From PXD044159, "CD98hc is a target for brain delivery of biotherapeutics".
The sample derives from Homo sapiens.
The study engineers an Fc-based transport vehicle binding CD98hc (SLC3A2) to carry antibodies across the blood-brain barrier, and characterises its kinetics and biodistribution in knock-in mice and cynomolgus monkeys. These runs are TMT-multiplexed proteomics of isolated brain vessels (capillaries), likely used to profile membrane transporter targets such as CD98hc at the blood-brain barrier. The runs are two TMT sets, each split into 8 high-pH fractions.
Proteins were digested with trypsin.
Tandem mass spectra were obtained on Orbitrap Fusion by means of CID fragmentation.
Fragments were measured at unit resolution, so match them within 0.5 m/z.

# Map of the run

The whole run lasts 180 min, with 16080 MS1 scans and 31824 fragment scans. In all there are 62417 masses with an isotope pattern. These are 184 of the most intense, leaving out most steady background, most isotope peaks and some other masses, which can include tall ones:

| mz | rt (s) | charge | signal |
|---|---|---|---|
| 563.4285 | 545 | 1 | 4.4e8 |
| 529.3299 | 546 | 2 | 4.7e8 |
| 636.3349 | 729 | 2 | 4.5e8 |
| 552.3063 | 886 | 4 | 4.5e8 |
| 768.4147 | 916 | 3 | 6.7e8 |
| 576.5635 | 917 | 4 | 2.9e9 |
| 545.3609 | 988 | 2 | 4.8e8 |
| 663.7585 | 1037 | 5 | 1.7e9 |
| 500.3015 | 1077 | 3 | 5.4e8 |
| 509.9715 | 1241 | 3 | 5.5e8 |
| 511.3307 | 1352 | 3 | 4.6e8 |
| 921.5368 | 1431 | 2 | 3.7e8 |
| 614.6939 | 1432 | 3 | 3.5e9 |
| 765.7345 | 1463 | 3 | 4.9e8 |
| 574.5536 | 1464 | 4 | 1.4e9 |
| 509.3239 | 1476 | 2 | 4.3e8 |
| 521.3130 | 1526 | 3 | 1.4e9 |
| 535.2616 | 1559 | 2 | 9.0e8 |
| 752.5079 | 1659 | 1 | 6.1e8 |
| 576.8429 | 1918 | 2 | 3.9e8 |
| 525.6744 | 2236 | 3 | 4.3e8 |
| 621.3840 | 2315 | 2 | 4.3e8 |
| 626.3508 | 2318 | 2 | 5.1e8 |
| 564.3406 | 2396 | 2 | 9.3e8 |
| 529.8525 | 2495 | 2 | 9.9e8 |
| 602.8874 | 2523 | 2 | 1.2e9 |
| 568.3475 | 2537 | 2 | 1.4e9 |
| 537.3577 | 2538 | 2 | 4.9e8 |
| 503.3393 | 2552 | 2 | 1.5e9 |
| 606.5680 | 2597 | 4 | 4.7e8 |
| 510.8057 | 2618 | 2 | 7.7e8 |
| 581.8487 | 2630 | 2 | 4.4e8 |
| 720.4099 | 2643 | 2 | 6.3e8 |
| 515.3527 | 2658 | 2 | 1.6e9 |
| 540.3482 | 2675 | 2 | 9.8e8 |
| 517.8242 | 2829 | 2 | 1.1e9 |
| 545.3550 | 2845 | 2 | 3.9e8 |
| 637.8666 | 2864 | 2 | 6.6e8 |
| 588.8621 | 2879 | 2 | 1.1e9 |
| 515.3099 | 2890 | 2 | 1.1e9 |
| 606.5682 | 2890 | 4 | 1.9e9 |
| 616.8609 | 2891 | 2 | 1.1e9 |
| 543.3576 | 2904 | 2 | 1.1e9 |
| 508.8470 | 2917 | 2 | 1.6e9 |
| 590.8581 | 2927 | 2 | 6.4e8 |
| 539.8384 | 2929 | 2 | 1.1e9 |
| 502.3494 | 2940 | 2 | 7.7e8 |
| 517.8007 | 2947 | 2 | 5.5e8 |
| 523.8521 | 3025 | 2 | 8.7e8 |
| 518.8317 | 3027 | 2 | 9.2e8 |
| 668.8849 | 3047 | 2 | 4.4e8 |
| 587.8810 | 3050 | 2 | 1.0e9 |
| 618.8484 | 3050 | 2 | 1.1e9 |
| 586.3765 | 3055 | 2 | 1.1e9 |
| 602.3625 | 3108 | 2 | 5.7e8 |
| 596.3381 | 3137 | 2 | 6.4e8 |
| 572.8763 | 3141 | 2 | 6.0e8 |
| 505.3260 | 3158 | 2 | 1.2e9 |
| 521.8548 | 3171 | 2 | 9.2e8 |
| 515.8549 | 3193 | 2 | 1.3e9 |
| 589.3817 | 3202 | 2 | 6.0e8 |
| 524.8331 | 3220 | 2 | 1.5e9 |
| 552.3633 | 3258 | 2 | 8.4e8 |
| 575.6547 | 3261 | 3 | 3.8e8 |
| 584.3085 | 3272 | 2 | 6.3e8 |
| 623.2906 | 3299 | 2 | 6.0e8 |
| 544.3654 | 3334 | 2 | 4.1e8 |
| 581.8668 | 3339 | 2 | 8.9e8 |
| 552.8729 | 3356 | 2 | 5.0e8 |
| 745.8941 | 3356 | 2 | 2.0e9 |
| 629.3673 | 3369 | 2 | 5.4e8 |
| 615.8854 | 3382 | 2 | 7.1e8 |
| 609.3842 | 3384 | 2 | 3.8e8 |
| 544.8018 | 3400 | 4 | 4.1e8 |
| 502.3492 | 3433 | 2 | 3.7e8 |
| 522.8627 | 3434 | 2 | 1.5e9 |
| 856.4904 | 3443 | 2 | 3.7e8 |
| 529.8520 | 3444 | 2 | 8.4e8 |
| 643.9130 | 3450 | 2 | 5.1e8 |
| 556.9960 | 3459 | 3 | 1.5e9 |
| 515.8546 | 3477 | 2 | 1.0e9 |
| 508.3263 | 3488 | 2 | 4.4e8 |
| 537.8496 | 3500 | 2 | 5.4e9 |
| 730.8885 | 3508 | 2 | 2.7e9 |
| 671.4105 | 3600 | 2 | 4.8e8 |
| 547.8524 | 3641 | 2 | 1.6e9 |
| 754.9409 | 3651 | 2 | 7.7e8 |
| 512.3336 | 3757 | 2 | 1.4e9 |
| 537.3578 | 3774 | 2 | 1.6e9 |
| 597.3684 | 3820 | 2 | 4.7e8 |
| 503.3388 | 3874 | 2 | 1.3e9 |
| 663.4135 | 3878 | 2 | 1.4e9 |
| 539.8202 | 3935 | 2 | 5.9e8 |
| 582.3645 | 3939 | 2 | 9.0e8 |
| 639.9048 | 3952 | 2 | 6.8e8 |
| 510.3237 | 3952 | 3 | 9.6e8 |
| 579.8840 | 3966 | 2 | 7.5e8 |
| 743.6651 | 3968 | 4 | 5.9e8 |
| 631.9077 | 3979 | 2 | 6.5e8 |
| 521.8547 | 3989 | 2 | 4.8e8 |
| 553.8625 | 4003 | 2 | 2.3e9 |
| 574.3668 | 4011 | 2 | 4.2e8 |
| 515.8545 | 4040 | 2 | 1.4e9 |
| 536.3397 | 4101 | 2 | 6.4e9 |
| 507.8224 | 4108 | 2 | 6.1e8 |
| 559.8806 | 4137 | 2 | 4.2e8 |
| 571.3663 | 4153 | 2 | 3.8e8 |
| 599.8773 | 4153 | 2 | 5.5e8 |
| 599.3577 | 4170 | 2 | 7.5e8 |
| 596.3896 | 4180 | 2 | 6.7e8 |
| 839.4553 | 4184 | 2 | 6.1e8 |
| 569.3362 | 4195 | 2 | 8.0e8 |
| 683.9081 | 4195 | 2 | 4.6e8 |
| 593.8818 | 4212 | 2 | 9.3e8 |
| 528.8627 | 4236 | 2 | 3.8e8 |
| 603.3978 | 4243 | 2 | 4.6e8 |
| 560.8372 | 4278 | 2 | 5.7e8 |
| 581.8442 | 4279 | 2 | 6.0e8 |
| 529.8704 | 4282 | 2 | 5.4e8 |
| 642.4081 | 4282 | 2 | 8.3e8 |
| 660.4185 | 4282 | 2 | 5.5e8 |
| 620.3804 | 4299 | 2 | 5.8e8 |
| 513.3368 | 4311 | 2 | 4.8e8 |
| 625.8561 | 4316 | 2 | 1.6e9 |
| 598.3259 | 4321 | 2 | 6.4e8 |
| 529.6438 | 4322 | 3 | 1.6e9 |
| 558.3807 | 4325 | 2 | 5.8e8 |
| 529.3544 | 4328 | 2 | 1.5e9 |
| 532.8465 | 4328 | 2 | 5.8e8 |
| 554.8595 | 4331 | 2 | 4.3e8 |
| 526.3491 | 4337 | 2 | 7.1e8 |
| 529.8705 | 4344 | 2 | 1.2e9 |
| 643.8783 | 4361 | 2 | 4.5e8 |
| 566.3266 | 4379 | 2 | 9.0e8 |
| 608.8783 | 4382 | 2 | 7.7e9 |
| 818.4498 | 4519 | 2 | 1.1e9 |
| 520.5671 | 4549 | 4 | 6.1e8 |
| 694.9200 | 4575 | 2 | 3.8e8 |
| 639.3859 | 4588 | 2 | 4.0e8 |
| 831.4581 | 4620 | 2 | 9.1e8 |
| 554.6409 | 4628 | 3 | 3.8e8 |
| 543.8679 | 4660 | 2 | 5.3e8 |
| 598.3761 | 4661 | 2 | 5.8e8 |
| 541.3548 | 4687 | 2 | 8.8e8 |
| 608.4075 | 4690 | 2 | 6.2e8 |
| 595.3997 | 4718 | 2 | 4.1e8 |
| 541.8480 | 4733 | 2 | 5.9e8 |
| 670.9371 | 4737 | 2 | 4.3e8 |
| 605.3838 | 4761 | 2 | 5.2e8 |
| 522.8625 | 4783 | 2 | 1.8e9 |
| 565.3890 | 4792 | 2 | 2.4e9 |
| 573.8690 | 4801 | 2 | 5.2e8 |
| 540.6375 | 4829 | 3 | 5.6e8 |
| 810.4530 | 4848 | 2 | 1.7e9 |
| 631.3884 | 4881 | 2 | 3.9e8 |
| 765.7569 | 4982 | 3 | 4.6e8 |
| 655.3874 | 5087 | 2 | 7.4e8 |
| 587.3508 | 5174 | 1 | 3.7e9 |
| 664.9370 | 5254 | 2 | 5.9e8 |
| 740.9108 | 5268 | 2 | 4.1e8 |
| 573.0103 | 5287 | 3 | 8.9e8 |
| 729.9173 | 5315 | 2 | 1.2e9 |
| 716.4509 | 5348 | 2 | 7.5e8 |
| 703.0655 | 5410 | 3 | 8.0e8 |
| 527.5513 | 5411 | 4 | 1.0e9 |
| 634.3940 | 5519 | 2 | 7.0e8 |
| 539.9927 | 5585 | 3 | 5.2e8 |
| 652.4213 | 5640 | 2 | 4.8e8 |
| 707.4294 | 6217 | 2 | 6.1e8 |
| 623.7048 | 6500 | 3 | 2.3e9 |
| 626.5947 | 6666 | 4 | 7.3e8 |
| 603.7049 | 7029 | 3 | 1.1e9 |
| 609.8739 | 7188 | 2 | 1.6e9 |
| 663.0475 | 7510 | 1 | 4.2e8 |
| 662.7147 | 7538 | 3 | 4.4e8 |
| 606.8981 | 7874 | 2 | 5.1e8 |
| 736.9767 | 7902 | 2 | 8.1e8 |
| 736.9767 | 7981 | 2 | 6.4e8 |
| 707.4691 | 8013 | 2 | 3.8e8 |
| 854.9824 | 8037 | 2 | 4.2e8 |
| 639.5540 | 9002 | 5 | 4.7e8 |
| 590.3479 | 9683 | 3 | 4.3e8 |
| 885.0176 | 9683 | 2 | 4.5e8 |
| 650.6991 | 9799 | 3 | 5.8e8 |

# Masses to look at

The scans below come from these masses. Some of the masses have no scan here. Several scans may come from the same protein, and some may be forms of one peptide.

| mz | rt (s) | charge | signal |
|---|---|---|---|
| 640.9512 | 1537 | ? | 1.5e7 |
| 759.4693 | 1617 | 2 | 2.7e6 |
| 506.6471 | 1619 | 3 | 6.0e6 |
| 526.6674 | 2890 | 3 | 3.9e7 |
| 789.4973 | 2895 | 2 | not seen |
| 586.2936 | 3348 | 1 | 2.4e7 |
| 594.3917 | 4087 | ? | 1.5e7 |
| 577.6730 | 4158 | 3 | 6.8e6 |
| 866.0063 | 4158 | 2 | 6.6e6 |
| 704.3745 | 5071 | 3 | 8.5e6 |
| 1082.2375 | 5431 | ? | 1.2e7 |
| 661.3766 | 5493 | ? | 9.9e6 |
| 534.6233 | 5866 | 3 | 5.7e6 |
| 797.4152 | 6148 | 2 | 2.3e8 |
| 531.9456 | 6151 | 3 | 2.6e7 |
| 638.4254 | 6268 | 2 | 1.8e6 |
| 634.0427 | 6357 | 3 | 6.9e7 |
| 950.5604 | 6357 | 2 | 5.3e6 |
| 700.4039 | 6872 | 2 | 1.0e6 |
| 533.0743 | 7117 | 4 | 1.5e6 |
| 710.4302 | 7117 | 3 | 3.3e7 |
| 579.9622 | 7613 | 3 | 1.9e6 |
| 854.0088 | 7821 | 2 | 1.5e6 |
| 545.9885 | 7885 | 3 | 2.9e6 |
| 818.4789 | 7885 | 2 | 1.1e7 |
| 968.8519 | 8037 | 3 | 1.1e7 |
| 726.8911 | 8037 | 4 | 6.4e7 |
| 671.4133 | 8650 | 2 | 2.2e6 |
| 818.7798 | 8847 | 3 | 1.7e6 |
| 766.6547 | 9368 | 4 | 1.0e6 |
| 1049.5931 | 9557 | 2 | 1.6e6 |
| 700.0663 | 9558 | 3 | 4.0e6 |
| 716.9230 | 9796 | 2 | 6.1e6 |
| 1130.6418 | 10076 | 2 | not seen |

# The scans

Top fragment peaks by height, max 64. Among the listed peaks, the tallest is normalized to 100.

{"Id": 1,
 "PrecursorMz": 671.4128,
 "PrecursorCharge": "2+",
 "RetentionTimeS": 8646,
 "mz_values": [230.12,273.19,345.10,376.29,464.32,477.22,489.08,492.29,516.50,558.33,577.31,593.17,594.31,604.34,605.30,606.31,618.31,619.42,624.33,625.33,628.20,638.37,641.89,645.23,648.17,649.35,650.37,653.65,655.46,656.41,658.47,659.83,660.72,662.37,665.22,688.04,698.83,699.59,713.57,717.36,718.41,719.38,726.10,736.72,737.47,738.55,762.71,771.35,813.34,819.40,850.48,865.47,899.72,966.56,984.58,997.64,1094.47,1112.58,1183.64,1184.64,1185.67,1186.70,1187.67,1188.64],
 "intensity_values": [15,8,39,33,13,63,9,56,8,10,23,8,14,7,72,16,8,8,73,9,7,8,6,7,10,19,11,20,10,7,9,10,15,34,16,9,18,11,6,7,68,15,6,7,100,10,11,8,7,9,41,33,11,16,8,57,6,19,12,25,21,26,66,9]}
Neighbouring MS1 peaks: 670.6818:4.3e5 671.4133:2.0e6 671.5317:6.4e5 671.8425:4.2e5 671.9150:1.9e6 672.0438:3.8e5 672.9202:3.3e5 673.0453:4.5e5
Sequence: [+229.1629]-DFILFTK[+229.1629]
How sure: secure
Competing matches: none
Source protein: ATPase MORC2 (MORC2, Q9Y6X9) (or a close relative)
Assignments:
345.10,b1
376.29,y1
464.32,a2
477.22,y2
492.29,b2
577.31,a3
605.30,b3
606.31,b3 isotope
624.33,y3
625.33,y3 isotope
662.37,parent-H2O++
718.41,b4
719.38,b4 isotope
737.47,y4
738.55,y4 isotope
850.48,y5
865.47,b5
966.56,b6
997.64,y6

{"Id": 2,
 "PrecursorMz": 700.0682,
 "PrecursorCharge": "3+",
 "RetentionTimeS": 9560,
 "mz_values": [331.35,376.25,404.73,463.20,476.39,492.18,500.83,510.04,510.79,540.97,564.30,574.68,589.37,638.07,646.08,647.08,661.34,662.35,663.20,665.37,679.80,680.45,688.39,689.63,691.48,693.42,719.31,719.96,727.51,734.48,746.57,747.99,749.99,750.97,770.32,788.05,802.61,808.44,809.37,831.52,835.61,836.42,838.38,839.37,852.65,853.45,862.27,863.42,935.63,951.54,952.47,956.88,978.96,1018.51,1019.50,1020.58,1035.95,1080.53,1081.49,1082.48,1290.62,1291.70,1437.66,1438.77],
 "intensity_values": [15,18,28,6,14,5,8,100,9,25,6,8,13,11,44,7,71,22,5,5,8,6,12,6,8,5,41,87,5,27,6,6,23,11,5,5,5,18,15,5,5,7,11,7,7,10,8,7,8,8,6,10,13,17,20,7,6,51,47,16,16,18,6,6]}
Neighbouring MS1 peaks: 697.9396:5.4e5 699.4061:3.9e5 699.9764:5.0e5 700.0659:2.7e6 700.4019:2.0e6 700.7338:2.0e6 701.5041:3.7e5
Sequence: [+229.1629]-ISSSSFIEPIFPTSK[+229.1629]
How sure: secure
Competing matches: none
Source protein: Protein O-mannosyl-transferase TMTC3 (TMTC3, Q6ZXV5)
Assignments:
331.35,y4++
376.25,y1
404.73,y5++
463.20,y2
476.39,b7++
500.83,y7-H2O++
510.04,y7++
540.97,b8++
564.30,y3
589.37,b9++
646.08,b10++
661.34,y4
662.35,y4 isotope
691.48,b5
719.31,b11++
747.99,y11++
808.44,y5
838.38,b6
839.37,b6 isotope
853.45,b14-H2O++ or b14-NH3++
862.27,b14++
951.54,b7
952.47,b7 isotope
1018.51,y7
1080.53,b8
1290.62,b10
1437.66,b11
1438.77,b11 isotope

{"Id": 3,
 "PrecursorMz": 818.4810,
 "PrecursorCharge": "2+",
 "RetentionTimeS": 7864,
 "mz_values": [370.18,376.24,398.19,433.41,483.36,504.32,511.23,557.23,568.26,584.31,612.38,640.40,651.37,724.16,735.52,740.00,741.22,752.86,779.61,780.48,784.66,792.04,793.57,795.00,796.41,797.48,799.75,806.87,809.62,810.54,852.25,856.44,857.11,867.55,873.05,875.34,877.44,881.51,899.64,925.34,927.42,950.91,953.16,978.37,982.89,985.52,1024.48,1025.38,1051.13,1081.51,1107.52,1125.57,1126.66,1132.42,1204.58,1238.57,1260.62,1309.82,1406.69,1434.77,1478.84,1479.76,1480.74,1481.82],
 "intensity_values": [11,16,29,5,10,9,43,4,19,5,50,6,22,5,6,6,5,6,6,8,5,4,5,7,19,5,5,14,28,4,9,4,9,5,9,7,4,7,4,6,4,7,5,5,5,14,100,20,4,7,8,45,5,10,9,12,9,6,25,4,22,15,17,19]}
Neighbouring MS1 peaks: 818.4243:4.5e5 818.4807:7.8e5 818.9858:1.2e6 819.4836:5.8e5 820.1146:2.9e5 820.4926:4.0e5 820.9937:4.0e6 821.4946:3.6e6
Sequence: [+229.1629]-PALTPFEFQK[+229.1629]
How sure: secure
Competing matches: none
Source protein: Laminin subunit gamma-1 (LAMC1, P11047)
Assignments:
370.18,a2
376.24,y1
398.19,b2
483.36,a3
504.32,y2
511.23,b3
584.31,a4
612.38,b4
651.37,y3
780.48,y4
809.62,parent-H2O++
856.44,b6
927.42,y5
985.52,b7
1024.48,y6
1025.38,y6 isotope
1107.52,y7-H2O
1125.57,y7
1126.66,y7 isotope
1238.57,y8
1260.62,b9
1309.82,y9

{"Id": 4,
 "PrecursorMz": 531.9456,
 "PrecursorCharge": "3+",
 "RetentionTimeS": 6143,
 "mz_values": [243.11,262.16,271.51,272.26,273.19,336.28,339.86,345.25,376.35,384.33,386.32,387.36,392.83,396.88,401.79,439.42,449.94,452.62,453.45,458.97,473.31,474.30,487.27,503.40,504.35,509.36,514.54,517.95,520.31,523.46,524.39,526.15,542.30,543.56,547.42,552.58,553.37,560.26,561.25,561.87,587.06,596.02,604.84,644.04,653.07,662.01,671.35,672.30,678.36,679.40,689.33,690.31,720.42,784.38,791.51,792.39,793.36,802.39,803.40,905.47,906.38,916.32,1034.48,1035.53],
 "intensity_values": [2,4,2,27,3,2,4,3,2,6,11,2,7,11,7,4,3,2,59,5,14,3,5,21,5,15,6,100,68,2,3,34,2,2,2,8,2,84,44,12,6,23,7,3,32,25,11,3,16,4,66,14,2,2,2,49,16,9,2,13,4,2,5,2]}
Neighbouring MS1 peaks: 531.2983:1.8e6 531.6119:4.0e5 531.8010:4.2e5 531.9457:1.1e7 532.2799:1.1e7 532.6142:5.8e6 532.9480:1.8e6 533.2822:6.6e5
Sequence: [+229.1629]-PGFFNLESSNPR
How sure: secure
Competing matches: none
Source protein: Laminin subunit gamma-1 (LAMC1, P11047)
Assignments:
272.26,y2
336.28,y6-H2O++
345.25,y6++
384.33,b2
386.32,y3
387.36,y3 isotope
392.83,y7-H2O++
396.88,b5++
401.79,y7++
453.45,b6++
458.97,y8++
473.31,y4
474.30,y4 isotope
503.40,a3
517.95,b7++
526.15,parent-H2O+++
552.58,b8-H2O++
560.26,y5
596.02,b9-H2O++
604.84,b9++
653.07,b10-H2O++
662.01,b10++
671.35,y6-H2O
678.36,b4
679.40,b4 isotope
689.33,y6
690.31,y6 isotope
792.39,b5
793.36,b5 isotope
802.39,y7
803.40,y7 isotope
905.47,b6
906.38,b6 isotope
1034.48,b7
1035.53,b7 isotope

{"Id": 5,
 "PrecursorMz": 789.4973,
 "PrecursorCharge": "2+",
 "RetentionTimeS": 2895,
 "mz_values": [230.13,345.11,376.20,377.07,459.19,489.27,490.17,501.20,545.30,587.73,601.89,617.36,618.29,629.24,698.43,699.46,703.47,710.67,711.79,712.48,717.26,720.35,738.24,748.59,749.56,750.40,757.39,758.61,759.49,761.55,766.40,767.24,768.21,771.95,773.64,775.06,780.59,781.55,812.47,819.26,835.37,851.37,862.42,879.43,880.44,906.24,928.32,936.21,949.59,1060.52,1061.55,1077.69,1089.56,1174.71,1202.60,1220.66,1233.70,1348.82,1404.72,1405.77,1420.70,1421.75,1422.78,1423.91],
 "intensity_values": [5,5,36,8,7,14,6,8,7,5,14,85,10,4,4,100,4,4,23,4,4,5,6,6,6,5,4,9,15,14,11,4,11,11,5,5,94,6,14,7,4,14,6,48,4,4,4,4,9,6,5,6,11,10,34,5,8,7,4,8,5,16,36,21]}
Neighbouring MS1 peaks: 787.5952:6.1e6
Sequence: [+229.1629]-DRQHLPLIK[+229.1629]
How sure: secure
Competing matches: none
Source protein: Fibrinogen alpha chain (FGA, P02671)
Assignments:
345.11,b1
376.20,y1
377.07,y1 isotope
489.27,y2
490.17,y2 isotope
501.20,b2
601.89,b8++
617.36,y8++
629.24,b3
699.46,y4
766.40,b4
767.24,b4 isotope
780.59,parent-H2O++
812.47,y5
851.37,a5
862.42,b5-NH3
879.43,b5
880.44,b5 isotope
949.59,y6
1060.52,y7-NH3
1077.69,y7
1089.56,b7
1174.71,a8
1202.60,b8
1233.70,y8

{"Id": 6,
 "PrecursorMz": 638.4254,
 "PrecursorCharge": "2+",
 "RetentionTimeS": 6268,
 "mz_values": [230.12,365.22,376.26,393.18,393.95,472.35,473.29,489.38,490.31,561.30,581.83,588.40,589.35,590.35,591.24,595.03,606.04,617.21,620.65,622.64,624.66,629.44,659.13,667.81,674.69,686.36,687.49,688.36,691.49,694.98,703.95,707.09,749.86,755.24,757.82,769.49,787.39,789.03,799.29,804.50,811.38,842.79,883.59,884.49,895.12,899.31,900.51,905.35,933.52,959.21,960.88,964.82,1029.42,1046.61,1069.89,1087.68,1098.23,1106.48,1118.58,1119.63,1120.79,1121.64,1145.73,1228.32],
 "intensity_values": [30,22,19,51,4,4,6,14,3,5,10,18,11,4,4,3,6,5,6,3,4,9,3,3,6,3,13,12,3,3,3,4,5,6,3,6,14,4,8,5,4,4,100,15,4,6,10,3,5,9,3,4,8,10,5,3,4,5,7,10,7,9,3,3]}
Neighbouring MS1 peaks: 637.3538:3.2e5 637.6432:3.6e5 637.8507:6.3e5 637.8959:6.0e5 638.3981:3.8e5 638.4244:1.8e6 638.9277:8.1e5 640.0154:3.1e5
Sequence: [+229.1629]-YPVVVIK[+229.1629]
How sure: secure
Competing matches: none
Source protein: Carbohydrate sulfotransferase 7 (CHST7, Q9NS84)
Assignments:
365.22,a1
376.26,y1
393.18,b1
489.38,y2
561.30,a3
588.40,y3
589.35,b3
590.35,b3 isotope
629.44,parent-H2O++
687.49,y4
787.39,b5
883.59,y6
884.49,y6 isotope
900.51,b6

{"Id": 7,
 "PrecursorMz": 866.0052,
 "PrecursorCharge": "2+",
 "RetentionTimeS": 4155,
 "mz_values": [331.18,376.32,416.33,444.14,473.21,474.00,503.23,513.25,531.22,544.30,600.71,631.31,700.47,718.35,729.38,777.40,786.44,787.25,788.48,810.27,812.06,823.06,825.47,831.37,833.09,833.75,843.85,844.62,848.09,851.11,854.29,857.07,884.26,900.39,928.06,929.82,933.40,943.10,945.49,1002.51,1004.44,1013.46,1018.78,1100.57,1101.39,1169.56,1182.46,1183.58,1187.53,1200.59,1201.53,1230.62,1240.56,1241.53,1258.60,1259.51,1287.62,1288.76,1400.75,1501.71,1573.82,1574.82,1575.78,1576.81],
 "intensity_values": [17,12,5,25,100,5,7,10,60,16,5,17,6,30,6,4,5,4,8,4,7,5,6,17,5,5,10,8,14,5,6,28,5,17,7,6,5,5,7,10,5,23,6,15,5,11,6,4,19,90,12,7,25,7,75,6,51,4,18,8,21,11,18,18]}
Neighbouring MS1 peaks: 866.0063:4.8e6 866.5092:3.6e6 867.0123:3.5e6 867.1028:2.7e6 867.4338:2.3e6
Sequence: [+229.1629]-TLSPTGNISSAPK[+229.1629]
How sure: secure
Competing matches: none
Source protein: SUN domain-containing protein 1 (SUN1, O94901)
Assignments:
331.18,b1
376.32,y1
444.14,b2
473.21,y2
503.23,a3
513.25,b3-H2O
531.22,b3
544.30,y3
600.71,y10++
631.31,y4
700.47,y5-H2O
718.35,y5
729.38,b5
786.44,b6
831.37,y6
857.07,parent-H2O++
900.39,b7
945.49,y7
1002.51,y8
1013.46,b8
1100.57,b9
1101.39,b9 isotope
1169.56,b10-H2O
1187.53,b10
1200.59,y10
1201.53,y10 isotope
1230.62,a11
1240.56,b11-H2O
1258.60,b11
1259.51,b11 isotope
1287.62,y11
1288.76,y11 isotope
1400.75,y12

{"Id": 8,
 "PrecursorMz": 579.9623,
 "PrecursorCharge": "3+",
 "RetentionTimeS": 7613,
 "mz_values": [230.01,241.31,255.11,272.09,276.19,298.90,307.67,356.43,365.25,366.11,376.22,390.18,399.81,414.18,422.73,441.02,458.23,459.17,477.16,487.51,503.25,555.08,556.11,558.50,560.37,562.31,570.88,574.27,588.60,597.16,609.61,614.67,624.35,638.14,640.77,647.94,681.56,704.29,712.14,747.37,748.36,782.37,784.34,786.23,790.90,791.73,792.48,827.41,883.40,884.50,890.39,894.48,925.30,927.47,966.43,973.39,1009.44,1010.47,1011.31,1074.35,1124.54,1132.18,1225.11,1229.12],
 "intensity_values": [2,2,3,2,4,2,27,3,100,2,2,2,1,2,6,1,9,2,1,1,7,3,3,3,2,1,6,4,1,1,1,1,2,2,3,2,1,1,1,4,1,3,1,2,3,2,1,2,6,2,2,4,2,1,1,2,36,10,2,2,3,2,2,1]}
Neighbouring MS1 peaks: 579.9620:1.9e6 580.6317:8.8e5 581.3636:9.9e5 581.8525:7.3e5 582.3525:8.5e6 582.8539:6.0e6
Sequence: [+229.1629]-C[+57.0215]LPFFN[+0.9840]DRPWR
How sure: secure
Competing matches: none
Source protein: Laminin subunit gamma-1 (LAMC1, P11047)
Assignments:
307.67,y4++
365.25,y5++
390.18,b1
422.73,y6++
458.23,y3
459.17,y3 isotope
503.25,b2
574.27,parent-H2O+++
640.77,b8++
747.37,b4
748.36,b4 isotope
782.37,b10++
894.48,b5
1009.44,b6
1010.47,b6 isotope
1124.54,b7

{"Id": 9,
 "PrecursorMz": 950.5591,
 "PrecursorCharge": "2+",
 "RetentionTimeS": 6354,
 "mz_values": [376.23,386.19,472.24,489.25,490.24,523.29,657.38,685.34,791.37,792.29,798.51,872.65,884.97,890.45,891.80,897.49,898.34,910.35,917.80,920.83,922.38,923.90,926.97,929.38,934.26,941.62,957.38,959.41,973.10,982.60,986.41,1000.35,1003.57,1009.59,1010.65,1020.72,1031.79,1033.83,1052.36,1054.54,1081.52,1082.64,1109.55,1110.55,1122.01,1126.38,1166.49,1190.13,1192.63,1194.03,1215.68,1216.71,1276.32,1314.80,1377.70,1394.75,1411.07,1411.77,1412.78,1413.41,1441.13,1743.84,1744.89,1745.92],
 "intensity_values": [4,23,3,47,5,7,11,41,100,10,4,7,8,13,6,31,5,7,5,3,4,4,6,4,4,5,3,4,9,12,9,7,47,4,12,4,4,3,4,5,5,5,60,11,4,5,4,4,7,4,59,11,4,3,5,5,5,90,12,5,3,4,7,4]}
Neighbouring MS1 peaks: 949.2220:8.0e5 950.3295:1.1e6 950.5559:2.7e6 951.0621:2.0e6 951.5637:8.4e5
Sequence: MK[+229.1629]PVPDLVPGNFK[+229.1629]
How sure: secure
Competing matches: none
Source protein: Fibrinogen alpha chain (FGA, P02671)
Assignments:
376.23,y1
472.24,b2-NH3
489.25,b2
490.24,b2 isotope
523.29,y2
657.38,a4
685.34,b4
791.37,y5
792.29,y5 isotope
884.97,y12++
890.45,y6
897.49,b6
898.34,b6 isotope
941.62,parent-H2O++
982.60,a7
1003.57,y7
1010.65,b7
1109.55,b8
1110.55,b8 isotope
1215.68,y9
1216.71,y9 isotope
1314.80,y10
1377.70,b11
1394.75,y11-NH3
1411.77,y11
1412.78,y11 isotope

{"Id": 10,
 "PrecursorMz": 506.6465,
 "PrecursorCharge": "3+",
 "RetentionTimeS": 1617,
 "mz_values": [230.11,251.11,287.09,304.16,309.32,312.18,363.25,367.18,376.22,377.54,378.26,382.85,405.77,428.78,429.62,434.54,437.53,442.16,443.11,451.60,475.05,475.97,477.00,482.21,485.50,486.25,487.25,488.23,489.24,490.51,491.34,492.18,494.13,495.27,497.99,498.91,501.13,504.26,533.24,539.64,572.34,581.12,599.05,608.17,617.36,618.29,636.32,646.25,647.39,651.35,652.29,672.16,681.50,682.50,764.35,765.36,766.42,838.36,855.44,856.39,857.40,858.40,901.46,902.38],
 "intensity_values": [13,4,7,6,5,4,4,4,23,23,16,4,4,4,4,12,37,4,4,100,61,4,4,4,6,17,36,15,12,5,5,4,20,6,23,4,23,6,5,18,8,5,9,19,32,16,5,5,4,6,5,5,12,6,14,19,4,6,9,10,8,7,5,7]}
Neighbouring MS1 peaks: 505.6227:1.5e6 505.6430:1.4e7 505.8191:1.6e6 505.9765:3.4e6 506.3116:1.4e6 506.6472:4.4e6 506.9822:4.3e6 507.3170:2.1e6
Sequence: FRHPLLHIQK[+229.1629]
How sure: secure
Competing matches: none
Source protein: Endoplasmic reticulum resident protein 44 (ERP44, Q9BS26)
Assignments:
287.09,b2-NH3
304.16,b2
376.22,y1
382.85,b6++
434.54,y5++
451.60,b7++
486.25,y2-H2O
487.25,y2-NH3
488.23,y2-NH3 isotope
504.26,y2
539.64,y7++
608.17,y8++
617.36,y3
618.29,y3 isotope
651.35,b5
764.35,b6
901.46,b7

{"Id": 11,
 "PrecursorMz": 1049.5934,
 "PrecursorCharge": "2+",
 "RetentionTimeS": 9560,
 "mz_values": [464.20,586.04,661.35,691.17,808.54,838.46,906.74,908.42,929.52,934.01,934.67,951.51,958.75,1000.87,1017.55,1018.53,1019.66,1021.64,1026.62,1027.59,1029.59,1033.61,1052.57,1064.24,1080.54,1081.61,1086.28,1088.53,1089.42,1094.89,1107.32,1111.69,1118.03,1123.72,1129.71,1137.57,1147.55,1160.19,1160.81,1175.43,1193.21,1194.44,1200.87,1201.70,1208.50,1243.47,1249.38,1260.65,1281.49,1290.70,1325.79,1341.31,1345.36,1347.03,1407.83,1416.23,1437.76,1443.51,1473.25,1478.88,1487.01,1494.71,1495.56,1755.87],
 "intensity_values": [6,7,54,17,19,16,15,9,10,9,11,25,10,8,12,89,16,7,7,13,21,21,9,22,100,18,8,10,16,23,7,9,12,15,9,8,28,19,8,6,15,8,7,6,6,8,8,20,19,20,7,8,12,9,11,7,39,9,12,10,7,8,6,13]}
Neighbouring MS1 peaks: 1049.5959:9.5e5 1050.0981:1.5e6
Same neutral mass as scan 2, at another charge and at about the same time. Shared peaks include scan 2's b6, b7, b8, b10, b11, y4, y5 and y7.
Sequence: [+229.1629]-ISSSSFIEPIFPTSK[+229.1629]
How sure: secure
Competing matches: none
Source protein: Protein O-mannosyl-transferase TMTC3 (TMTC3, Q6ZXV5)
Assignments:
661.35,y4
808.54,y5
838.46,b6
951.51,b7
1018.53,y7
1019.66,y7 isotope
1052.57,a8
1080.54,b8
1081.61,b8 isotope
1147.55,y8
1260.65,y9
1290.70,b10
1407.83,y10
1437.76,b11
1494.71,y11
1495.56,y11 isotope
1755.87,y14

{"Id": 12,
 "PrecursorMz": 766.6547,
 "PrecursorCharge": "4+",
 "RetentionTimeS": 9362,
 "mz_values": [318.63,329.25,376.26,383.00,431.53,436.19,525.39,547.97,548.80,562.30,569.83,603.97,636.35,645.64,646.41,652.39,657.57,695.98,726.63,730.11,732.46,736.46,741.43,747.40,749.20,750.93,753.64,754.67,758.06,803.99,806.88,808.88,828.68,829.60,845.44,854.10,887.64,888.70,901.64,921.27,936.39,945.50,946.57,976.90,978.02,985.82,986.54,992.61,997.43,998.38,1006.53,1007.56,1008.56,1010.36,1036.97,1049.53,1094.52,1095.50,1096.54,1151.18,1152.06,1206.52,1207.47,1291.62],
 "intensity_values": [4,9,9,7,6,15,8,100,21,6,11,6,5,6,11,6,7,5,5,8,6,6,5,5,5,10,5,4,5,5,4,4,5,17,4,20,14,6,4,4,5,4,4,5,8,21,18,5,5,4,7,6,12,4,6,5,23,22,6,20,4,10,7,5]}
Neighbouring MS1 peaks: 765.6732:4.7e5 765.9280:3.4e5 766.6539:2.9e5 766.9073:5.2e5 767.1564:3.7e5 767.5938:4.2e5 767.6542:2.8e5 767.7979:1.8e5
Sequence: [+229.1629]-VPPLQPMGPTC[+57.0215]PTPAPVPPPEAPSPFR
How sure: probable
Competing matches: none
Source protein: Proline-, glutamic acid- and leucine-rich protein 1 (PELP1, Q8IZL8)
Assignments:
329.25,b1
547.97,y10++
636.35,b4
730.11,y14++
887.64,b15++
985.82,b17++
992.61,b7
997.43,y9
1049.53,b8
1094.52,y10

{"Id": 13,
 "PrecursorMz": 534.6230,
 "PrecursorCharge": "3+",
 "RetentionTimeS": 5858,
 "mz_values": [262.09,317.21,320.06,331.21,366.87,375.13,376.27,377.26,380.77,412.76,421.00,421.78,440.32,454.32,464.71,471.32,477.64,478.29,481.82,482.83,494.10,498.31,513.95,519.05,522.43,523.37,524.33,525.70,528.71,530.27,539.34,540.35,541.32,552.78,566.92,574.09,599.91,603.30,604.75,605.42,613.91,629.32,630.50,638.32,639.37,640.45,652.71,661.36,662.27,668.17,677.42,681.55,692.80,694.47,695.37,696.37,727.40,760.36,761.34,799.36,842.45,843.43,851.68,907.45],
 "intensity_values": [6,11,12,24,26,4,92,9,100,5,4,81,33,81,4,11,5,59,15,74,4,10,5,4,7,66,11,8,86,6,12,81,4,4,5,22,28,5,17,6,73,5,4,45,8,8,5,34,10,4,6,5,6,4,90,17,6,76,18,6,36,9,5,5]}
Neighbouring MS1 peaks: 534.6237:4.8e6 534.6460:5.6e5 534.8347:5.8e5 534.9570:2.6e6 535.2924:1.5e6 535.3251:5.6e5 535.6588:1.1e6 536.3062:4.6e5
Sequence: [+229.1629]-HMYVFGDFK[+229.1629]
How sure: secure
Competing matches: none
Source protein: Endoplasmic reticulum resident protein 44 (ERP44, Q9BS26)
Assignments:
331.21,b3++
376.27,y1
377.26,y1 isotope
380.77,b4++
421.78,y5++
454.32,b5++
471.32,y6++
482.83,b6++
498.31,b2
523.37,y2
524.33,y2 isotope
528.71,parent-H2O+++
540.35,b7++
552.78,y7++
604.75,b8-H2O++
613.91,b8++
638.32,y3
639.37,y3 isotope
661.36,b3
662.27,b3 isotope
695.37,y4
696.37,y4 isotope
760.36,b4
761.34,b4 isotope
842.45,y5
843.43,y5 isotope
907.45,b5

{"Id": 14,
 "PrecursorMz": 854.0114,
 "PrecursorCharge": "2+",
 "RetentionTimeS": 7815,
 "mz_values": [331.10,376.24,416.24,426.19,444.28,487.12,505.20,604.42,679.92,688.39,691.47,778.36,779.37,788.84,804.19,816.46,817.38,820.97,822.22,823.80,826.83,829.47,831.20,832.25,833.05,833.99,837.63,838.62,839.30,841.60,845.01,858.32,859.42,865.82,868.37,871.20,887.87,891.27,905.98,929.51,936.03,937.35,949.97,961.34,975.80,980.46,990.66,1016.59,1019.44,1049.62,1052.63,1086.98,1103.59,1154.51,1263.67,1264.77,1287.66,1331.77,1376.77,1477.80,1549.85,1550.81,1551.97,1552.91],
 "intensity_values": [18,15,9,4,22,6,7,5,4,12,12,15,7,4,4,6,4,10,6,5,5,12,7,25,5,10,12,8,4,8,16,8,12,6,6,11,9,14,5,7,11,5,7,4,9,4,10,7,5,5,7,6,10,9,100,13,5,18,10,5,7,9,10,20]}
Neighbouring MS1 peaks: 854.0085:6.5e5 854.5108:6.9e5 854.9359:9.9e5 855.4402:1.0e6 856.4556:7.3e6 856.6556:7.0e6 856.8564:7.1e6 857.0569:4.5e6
Sequence: [+229.1629]-TLPFQLSSVEK[+229.1629]
How sure: secure
Competing matches: none
Source protein: ATPase MORC2 (MORC2, Q9Y6X9)
Assignments:
331.10,b1
376.24,y1
416.24,a2
426.19,b2-H2O
444.28,b2
505.20,y2
604.42,y3
679.92,y10-H2O++
688.39,b4
691.47,y4
778.36,y5
779.37,y5 isotope
816.46,b5
845.01,parent-H2O++
929.51,b6
1016.59,b7
1019.44,y7
1103.59,b8
1263.67,y9
1264.77,y9 isotope
1331.77,b10
1376.77,y10

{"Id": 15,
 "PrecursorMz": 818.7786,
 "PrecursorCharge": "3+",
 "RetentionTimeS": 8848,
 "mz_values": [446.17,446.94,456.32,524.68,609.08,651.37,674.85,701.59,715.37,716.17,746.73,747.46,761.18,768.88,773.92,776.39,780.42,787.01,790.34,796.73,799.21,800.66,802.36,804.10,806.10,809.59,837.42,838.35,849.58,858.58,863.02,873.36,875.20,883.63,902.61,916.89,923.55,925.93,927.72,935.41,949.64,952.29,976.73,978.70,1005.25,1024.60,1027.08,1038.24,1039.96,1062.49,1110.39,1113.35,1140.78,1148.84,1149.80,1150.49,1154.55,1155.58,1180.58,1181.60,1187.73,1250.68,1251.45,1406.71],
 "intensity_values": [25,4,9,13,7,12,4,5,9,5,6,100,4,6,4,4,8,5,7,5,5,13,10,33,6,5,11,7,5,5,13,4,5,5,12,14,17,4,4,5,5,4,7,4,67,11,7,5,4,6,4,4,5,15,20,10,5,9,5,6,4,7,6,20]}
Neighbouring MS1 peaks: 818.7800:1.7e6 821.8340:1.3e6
Against scan 3, the neutral mass is about 818.37 Da heavier. Shared peaks include scan 3's y3, y4 and y6.
Sequence: [+229.1629]-TDYPWRPALTPFEFQK[+229.1629]
How sure: secure
Competing matches: none
Source protein: Laminin subunit gamma-1 (LAMC1, P11047)
Assignments:
446.17,b2
524.68,b6++
651.37,y3
780.42,y4
902.61,b13++
923.55,y13++
1005.25,y14++
1024.60,y6
1039.96,b15++
1062.49,y15++
1406.71,y10

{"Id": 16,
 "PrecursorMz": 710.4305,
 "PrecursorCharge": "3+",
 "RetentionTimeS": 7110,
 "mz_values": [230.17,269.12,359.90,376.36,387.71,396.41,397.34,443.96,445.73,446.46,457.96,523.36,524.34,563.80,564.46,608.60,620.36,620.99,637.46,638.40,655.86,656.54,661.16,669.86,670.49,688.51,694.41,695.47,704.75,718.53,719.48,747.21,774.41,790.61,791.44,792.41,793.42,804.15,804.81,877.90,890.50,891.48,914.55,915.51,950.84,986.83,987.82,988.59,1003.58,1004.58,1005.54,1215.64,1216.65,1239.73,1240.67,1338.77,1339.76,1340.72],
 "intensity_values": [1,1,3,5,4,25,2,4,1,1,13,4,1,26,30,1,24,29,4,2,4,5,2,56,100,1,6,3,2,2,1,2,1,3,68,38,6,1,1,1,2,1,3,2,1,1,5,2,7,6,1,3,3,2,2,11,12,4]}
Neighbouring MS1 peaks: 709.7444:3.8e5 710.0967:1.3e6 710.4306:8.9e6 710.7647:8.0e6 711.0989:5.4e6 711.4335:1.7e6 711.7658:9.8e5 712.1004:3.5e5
Against scan 9, this peptide measures about 229.17 Da heavier. The peaks in common include that scan's y1, y2, y5, y6, y7 and y9. Moved by the same mass: that scan's b4 to 914.55, b7 to 1239.73, b8 to 1338.77.
Sequence: [+229.1629]-MK[+229.1629]PVPDLVPGNFK[+229.1629]
How sure: secure
Competing matches: none
Source protein: Fibrinogen alpha chain (FGA, P02671)
Assignments:
359.90,b2++
376.36,y1
396.41,y5++
457.96,b4++
523.36,y2
524.34,y2 isotope
563.80,b6++
620.36,b7++ or y3-NH3
637.46,y3
638.40,y3 isotope
669.86,b8++
694.41,y4
695.47,y4 isotope
704.75,parent-H2O+++
791.44,y5
792.41,y5 isotope
890.50,y6
891.48,y6 isotope
914.55,b4
915.51,b4 isotope
1003.58,y7
1004.58,y7 isotope
1215.64,y9
1216.65,y9 isotope
1239.73,b7
1338.77,b8

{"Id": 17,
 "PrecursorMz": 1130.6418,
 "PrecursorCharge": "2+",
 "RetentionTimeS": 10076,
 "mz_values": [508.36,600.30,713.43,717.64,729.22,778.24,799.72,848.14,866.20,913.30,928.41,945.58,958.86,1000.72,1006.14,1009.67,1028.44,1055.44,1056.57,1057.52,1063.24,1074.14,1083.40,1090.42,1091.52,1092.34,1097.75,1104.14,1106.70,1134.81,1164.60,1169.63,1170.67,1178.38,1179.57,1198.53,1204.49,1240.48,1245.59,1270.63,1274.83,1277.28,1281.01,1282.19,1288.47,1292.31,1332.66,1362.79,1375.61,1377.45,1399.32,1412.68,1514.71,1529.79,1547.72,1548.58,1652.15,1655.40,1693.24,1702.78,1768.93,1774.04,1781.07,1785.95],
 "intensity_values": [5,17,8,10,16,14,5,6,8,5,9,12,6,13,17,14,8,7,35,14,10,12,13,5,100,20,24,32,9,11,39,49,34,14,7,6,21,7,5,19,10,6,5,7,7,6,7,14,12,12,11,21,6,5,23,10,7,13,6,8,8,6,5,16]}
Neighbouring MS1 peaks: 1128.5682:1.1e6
Sequence: [+229.1629]-AWLISQQIPQFEDVK[+229.1629]
How sure: secure
Competing matches: none
Source protein: MAU2 chromatid cohesion factor homolog (MAU2, Q9Y6X3)
Assignments:
600.30,b3
713.43,b4
928.41,b6
1056.57,b7
1057.52,b7 isotope
1091.52,y7
1092.34,y7 isotope
1169.63,b8
1170.67,b8 isotope
1204.49,y8
1332.66,y9
1529.79,y11-H2O
1547.72,y11
1548.58,y11 isotope
1768.93,b13-NH3
1774.04,y13
1785.95,b13

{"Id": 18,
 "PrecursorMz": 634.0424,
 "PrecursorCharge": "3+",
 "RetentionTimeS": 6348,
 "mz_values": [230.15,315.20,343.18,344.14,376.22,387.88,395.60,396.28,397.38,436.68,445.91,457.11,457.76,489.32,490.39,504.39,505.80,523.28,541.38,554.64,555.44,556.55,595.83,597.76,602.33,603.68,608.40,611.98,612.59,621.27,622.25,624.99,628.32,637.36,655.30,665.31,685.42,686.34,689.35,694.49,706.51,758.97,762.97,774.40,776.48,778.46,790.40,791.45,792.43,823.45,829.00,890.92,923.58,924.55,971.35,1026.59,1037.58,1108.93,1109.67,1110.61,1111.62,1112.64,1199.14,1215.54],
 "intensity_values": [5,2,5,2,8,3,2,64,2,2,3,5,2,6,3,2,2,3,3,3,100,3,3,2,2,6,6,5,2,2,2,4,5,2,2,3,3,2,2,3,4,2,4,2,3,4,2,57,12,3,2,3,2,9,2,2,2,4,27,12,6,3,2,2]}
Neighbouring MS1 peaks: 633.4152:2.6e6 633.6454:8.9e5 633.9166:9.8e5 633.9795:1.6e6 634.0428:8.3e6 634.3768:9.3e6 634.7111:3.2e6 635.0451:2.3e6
Same neutral mass as scan 9, in a different charge state and at about the same time. The peaks in common include scan 9's b2, b4, b8, y1, y2 and y5.
Sequence: MK[+229.1629]PVPDLVPGNFK[+229.1629]
How sure: secure
Competing matches: none
Source protein: Fibrinogen alpha chain (FGA, P02671)
Assignments:
343.18,b4++
376.22,y1
396.28,y5++
445.91,y6++
489.32,b2
505.80,b7++
523.28,y2
555.44,b8++
608.40,y9++
685.42,b4
686.34,b4 isotope
689.35,b11++
694.49,y4
706.51,y11++
762.97,b12++
791.45,y5
792.43,y5 isotope
1109.67,b8
1110.61,b8 isotope

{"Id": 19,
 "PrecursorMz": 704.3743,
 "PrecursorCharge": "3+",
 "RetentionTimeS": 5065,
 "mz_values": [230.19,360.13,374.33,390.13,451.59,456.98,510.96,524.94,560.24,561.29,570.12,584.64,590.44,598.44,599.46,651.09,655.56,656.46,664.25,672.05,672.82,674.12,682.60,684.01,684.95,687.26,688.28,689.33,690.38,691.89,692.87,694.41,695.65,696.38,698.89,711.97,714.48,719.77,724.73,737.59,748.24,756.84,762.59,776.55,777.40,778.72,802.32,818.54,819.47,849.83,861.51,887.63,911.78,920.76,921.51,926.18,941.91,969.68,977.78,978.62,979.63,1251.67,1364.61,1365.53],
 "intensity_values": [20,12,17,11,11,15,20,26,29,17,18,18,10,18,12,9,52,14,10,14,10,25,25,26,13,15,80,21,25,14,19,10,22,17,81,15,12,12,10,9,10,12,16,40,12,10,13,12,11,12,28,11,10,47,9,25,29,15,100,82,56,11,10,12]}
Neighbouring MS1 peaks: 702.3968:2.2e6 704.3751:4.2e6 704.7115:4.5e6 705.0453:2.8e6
Compared with scan 4, the neutral mass is about 517.29 Da heavier. The peaks in common include scan 4's y5 and y7. Shifted by that mass, divided by the ion's charge: scan 4's b5++ to 655.56 (b7++ here), b6++ to 711.97 (b8++ here), b7++ to 776.55 (b9++ here), b10++ to 920.76 (b12++ here).
Sequence: [+229.1629]-C[+57.0215]K[+229.1629]PGFFNLESSNPR
How sure: secure
Competing matches: none
Source protein: Laminin subunit gamma-1 (LAMC1, P11047)
Assignments:
374.33,b2++
390.13,b1
451.59,b4++
524.94,b5++
560.24,y5
598.44,b6++
655.56,b7++
711.97,b8++
776.55,b9++
802.32,y7
861.51,y13++
920.76,b12++
1364.61,y12

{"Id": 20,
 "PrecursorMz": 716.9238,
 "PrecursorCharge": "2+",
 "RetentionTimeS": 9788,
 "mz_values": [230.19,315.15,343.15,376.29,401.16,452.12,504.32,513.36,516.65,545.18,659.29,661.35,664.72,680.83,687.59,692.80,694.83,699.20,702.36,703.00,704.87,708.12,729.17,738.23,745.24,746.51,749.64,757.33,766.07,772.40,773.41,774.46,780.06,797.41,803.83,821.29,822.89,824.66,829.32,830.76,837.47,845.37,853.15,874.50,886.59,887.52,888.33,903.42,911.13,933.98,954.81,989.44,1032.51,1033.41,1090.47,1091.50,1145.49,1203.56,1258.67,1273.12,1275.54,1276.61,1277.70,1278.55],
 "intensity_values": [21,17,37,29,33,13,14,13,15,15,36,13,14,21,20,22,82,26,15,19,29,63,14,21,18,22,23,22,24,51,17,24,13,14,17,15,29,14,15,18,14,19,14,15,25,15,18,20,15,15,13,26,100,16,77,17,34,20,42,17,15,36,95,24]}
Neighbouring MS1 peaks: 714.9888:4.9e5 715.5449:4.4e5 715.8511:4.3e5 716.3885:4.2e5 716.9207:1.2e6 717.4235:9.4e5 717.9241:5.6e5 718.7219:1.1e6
Sequence: [+229.1629]-LTTNIMEILR
How sure: secure
Competing matches: none
Source protein: Fibrinogen alpha chain (FGA, P02671)
Assignments:
315.15,a1
343.15,b1
401.16,y3
545.18,b3
659.29,b4
661.35,y5
708.12,parent-H2O++
757.33,y6-NH3
772.40,b5
773.41,b5 isotope
774.46,y6
888.33,y7
903.42,b6
989.44,y8
1032.51,b7
1033.41,b7 isotope
1090.47,y9
1091.50,y9 isotope
1145.49,b8
1258.67,b9

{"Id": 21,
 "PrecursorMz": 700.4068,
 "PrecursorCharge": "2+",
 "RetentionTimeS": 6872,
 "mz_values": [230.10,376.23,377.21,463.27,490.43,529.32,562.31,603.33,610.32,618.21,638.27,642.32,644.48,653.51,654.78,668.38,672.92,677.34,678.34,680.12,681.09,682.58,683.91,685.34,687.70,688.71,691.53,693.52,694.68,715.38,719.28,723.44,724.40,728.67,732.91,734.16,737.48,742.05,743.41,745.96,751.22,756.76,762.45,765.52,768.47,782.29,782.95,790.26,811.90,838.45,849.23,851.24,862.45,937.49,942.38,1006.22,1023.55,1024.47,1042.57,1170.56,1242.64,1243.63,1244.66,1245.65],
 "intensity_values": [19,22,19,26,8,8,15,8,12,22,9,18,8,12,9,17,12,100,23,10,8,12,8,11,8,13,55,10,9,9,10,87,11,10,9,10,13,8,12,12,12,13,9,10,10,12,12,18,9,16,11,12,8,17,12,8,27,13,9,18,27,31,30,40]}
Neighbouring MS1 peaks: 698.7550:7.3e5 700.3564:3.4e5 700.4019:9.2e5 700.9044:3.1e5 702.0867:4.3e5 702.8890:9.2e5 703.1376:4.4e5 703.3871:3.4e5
Sequence: [+229.1629]-FGQDLFSK[+229.1629]
How sure: probable
Competing matches: none
Source protein: Phosphatidylserine synthase 1 (PTDSS1, P48651)
Assignments:
376.23,y1
377.21,b1
463.27,y2
562.31,b3
610.32,y3
677.34,b4
678.34,b4 isotope
691.53,parent-H2O++
723.44,y4
724.40,y4 isotope
762.45,a5
838.45,y5
937.49,b6
1023.55,y7

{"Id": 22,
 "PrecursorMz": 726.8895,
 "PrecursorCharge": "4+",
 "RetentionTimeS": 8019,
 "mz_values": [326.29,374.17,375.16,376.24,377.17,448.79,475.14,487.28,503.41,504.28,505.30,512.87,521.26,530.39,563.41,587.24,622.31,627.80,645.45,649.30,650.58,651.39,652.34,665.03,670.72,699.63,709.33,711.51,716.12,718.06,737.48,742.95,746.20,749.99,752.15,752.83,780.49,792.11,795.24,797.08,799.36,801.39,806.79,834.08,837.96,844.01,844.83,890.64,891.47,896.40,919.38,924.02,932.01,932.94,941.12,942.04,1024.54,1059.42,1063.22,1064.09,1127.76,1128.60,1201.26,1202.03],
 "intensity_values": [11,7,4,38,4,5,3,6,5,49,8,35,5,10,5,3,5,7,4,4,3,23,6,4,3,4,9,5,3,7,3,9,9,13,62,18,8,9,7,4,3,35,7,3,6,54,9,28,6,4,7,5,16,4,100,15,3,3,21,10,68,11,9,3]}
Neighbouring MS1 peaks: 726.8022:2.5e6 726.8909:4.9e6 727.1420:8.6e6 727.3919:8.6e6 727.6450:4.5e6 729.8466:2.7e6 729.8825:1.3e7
Against scan 15, this peptide measures about 450.21 Da heavier. Shared peaks include scan 15's y3, y4 and y6. Moved by the same mass, divided by the ion's charge: scan 15's b2 to 896.40 (b6 here), b6++ to 749.99 (b10++ here), b13++ to 1127.76 (b17++ here).
Sequence: [+229.1629]-LHEATDYPWRPALTPFEFQK[+229.1629]
How sure: secure
Competing matches: none
Source protein: Laminin subunit gamma-1 (LAMC1, P11047)
Assignments:
326.29,y3++
376.24,y1
377.17,y1 isotope
448.79,b6++
487.28,y2-NH3
504.28,y2
505.30,y2 isotope
512.87,y6++
530.39,b7++
651.39,y3
652.34,y3 isotope
709.33,b16+++
749.99,b10++
752.15,b17+++
780.49,y4
801.39,b18+++
834.08,b12++
844.01,b19+++
890.64,b13++
896.40,b6
932.01,b14-H2O++
941.12,b14++
1024.54,y6
1059.42,b7
1063.22,b16++
1127.76,b17++
1201.26,b18++

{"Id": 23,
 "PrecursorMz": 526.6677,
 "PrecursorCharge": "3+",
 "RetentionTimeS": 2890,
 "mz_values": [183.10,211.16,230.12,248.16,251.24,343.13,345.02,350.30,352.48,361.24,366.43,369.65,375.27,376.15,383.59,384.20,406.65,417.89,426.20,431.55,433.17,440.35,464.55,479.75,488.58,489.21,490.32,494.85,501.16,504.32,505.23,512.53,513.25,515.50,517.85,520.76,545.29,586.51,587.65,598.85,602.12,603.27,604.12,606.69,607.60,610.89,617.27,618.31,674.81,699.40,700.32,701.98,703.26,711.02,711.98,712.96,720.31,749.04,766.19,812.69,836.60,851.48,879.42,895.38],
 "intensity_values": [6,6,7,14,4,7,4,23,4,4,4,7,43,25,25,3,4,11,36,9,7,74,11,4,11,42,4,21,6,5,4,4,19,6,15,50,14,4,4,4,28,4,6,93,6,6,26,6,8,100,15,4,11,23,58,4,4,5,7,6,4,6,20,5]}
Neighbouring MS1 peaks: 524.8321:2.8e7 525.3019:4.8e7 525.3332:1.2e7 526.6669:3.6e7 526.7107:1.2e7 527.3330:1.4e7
Same neutral mass as scan 5, at another charge and at about the same time. Recurring here: scan 5's b1, b2, b5, b8++, y1, y2, y4 and y8++.
Sequence: [+229.1629]-DRQHLPLIK[+229.1629]
How sure: secure
Competing matches: none
Source protein: Fibrinogen alpha chain (FGA, P02671)
Assignments:
345.02,b1
350.30,y4++
376.15,y1
383.59,b4++
406.65,y5++
440.35,b5++
488.58,b6++
489.21,y2
490.32,y2 isotope
501.16,b2
520.76,parent-H2O+++
545.29,b7++
602.12,b8++
617.27,y8++
699.40,y4
700.32,y4 isotope
879.42,b5

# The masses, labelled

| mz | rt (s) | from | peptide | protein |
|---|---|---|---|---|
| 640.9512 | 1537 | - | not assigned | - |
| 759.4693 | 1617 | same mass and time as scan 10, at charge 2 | FRHPLLHIQK[+229.1629] | ERP44 |
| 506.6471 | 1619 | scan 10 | FRHPLLHIQK[+229.1629] | ERP44 |
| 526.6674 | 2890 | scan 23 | [+229.1629]-DRQHLPLIK[+229.1629] | FGA |
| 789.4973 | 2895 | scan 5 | [+229.1629]-DRQHLPLIK[+229.1629] | FGA |
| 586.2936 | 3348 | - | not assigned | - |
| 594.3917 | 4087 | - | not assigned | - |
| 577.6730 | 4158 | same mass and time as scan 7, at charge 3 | [+229.1629]-TLSPTGNISSAPK[+229.1629] | SUN1 |
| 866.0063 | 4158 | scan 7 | [+229.1629]-TLSPTGNISSAPK[+229.1629] | SUN1 |
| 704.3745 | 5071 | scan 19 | [+229.1629]-C[+57.0215]K[+229.1629]PGFFNLESSNPR | LAMC1 |
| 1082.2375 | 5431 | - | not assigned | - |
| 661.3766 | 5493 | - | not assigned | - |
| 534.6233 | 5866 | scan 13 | [+229.1629]-HMYVFGDFK[+229.1629] | ERP44 |
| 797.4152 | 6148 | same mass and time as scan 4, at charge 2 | [+229.1629]-PGFFNLESSNPR | LAMC1 |
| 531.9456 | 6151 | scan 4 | [+229.1629]-PGFFNLESSNPR | LAMC1 |
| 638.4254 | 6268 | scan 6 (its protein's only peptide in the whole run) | [+229.1629]-YPVVVIK[+229.1629] | CHST7 (rests on one peptide) |
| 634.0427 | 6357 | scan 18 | MK[+229.1629]PVPDLVPGNFK[+229.1629] | FGA |
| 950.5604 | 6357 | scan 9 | MK[+229.1629]PVPDLVPGNFK[+229.1629] | FGA |
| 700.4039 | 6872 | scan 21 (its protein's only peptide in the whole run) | [+229.1629]-FGQDLFSK[+229.1629] | PTDSS1 (rests on one peptide) |
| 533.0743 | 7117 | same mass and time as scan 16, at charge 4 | [+229.1629]-MK[+229.1629]PVPDLVPGNFK[+229.1629] | FGA |
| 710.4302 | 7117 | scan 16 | [+229.1629]-MK[+229.1629]PVPDLVPGNFK[+229.1629] | FGA |
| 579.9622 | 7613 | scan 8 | [+229.1629]-C[+57.0215]LPFFN[+0.9840]DRPWR | LAMC1 |
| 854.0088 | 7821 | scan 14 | [+229.1629]-TLPFQLSSVEK[+229.1629] | MORC2 |
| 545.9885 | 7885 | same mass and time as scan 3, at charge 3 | [+229.1629]-PALTPFEFQK[+229.1629] | LAMC1 |
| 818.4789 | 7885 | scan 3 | [+229.1629]-PALTPFEFQK[+229.1629] | LAMC1 |
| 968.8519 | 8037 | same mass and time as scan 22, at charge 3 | [+229.1629]-LHEATDYPWRPALTPFEFQK[+229.1629] | LAMC1 |
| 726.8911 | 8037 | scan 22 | [+229.1629]-LHEATDYPWRPALTPFEFQK[+229.1629] | LAMC1 |
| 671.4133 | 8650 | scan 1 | [+229.1629]-DFILFTK[+229.1629] | MORC2 (or a close relative) |
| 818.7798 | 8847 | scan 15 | [+229.1629]-TDYPWRPALTPFEFQK[+229.1629] | LAMC1 |
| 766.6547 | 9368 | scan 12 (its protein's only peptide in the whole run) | [+229.1629]-VPPLQPMGPTC[+57.0215]PTPAPVPPPEAPSPFR | PELP1 (rests on one peptide) |
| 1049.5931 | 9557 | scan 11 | [+229.1629]-ISSSSFIEPIFPTSK[+229.1629] | TMTC3 |
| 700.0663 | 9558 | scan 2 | [+229.1629]-ISSSSFIEPIFPTSK[+229.1629] | TMTC3 |
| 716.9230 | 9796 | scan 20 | [+229.1629]-LTTNIMEILR | FGA |
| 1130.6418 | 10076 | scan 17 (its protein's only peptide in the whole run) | [+229.1629]-AWLISQQIPQFEDVK[+229.1629] | MAU2 (rests on one peptide) |

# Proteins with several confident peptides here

- Scans 1 and 14: 2 peptides of ATPase MORC2 (MORC2, Q9Y6X9). These scans cover residues 114-120 and 507-517 of its 1032 residues. 1 of the peptides could also come from a close relative.
- Scans 3, 4, 8, 15, 19 and 22: 6 peptides of Laminin subunit gamma-1 (LAMC1, P11047). These scans cover residues 319-329, 477-490 and 627-646 of its 1609 residues.
- Scans 5, 9, 16, 18, 20 and 23: 3 peptides of Fibrinogen alpha chain (FGA, P02671). These scans cover residues 105-114 and 217-238 of its 866 residues.
- Scans 10 and 13: 2 peptides of Endoplasmic reticulum resident protein 44 (ERP44, Q9BS26). These scans cover residues 304-313 and 328-336 of its 406 residues.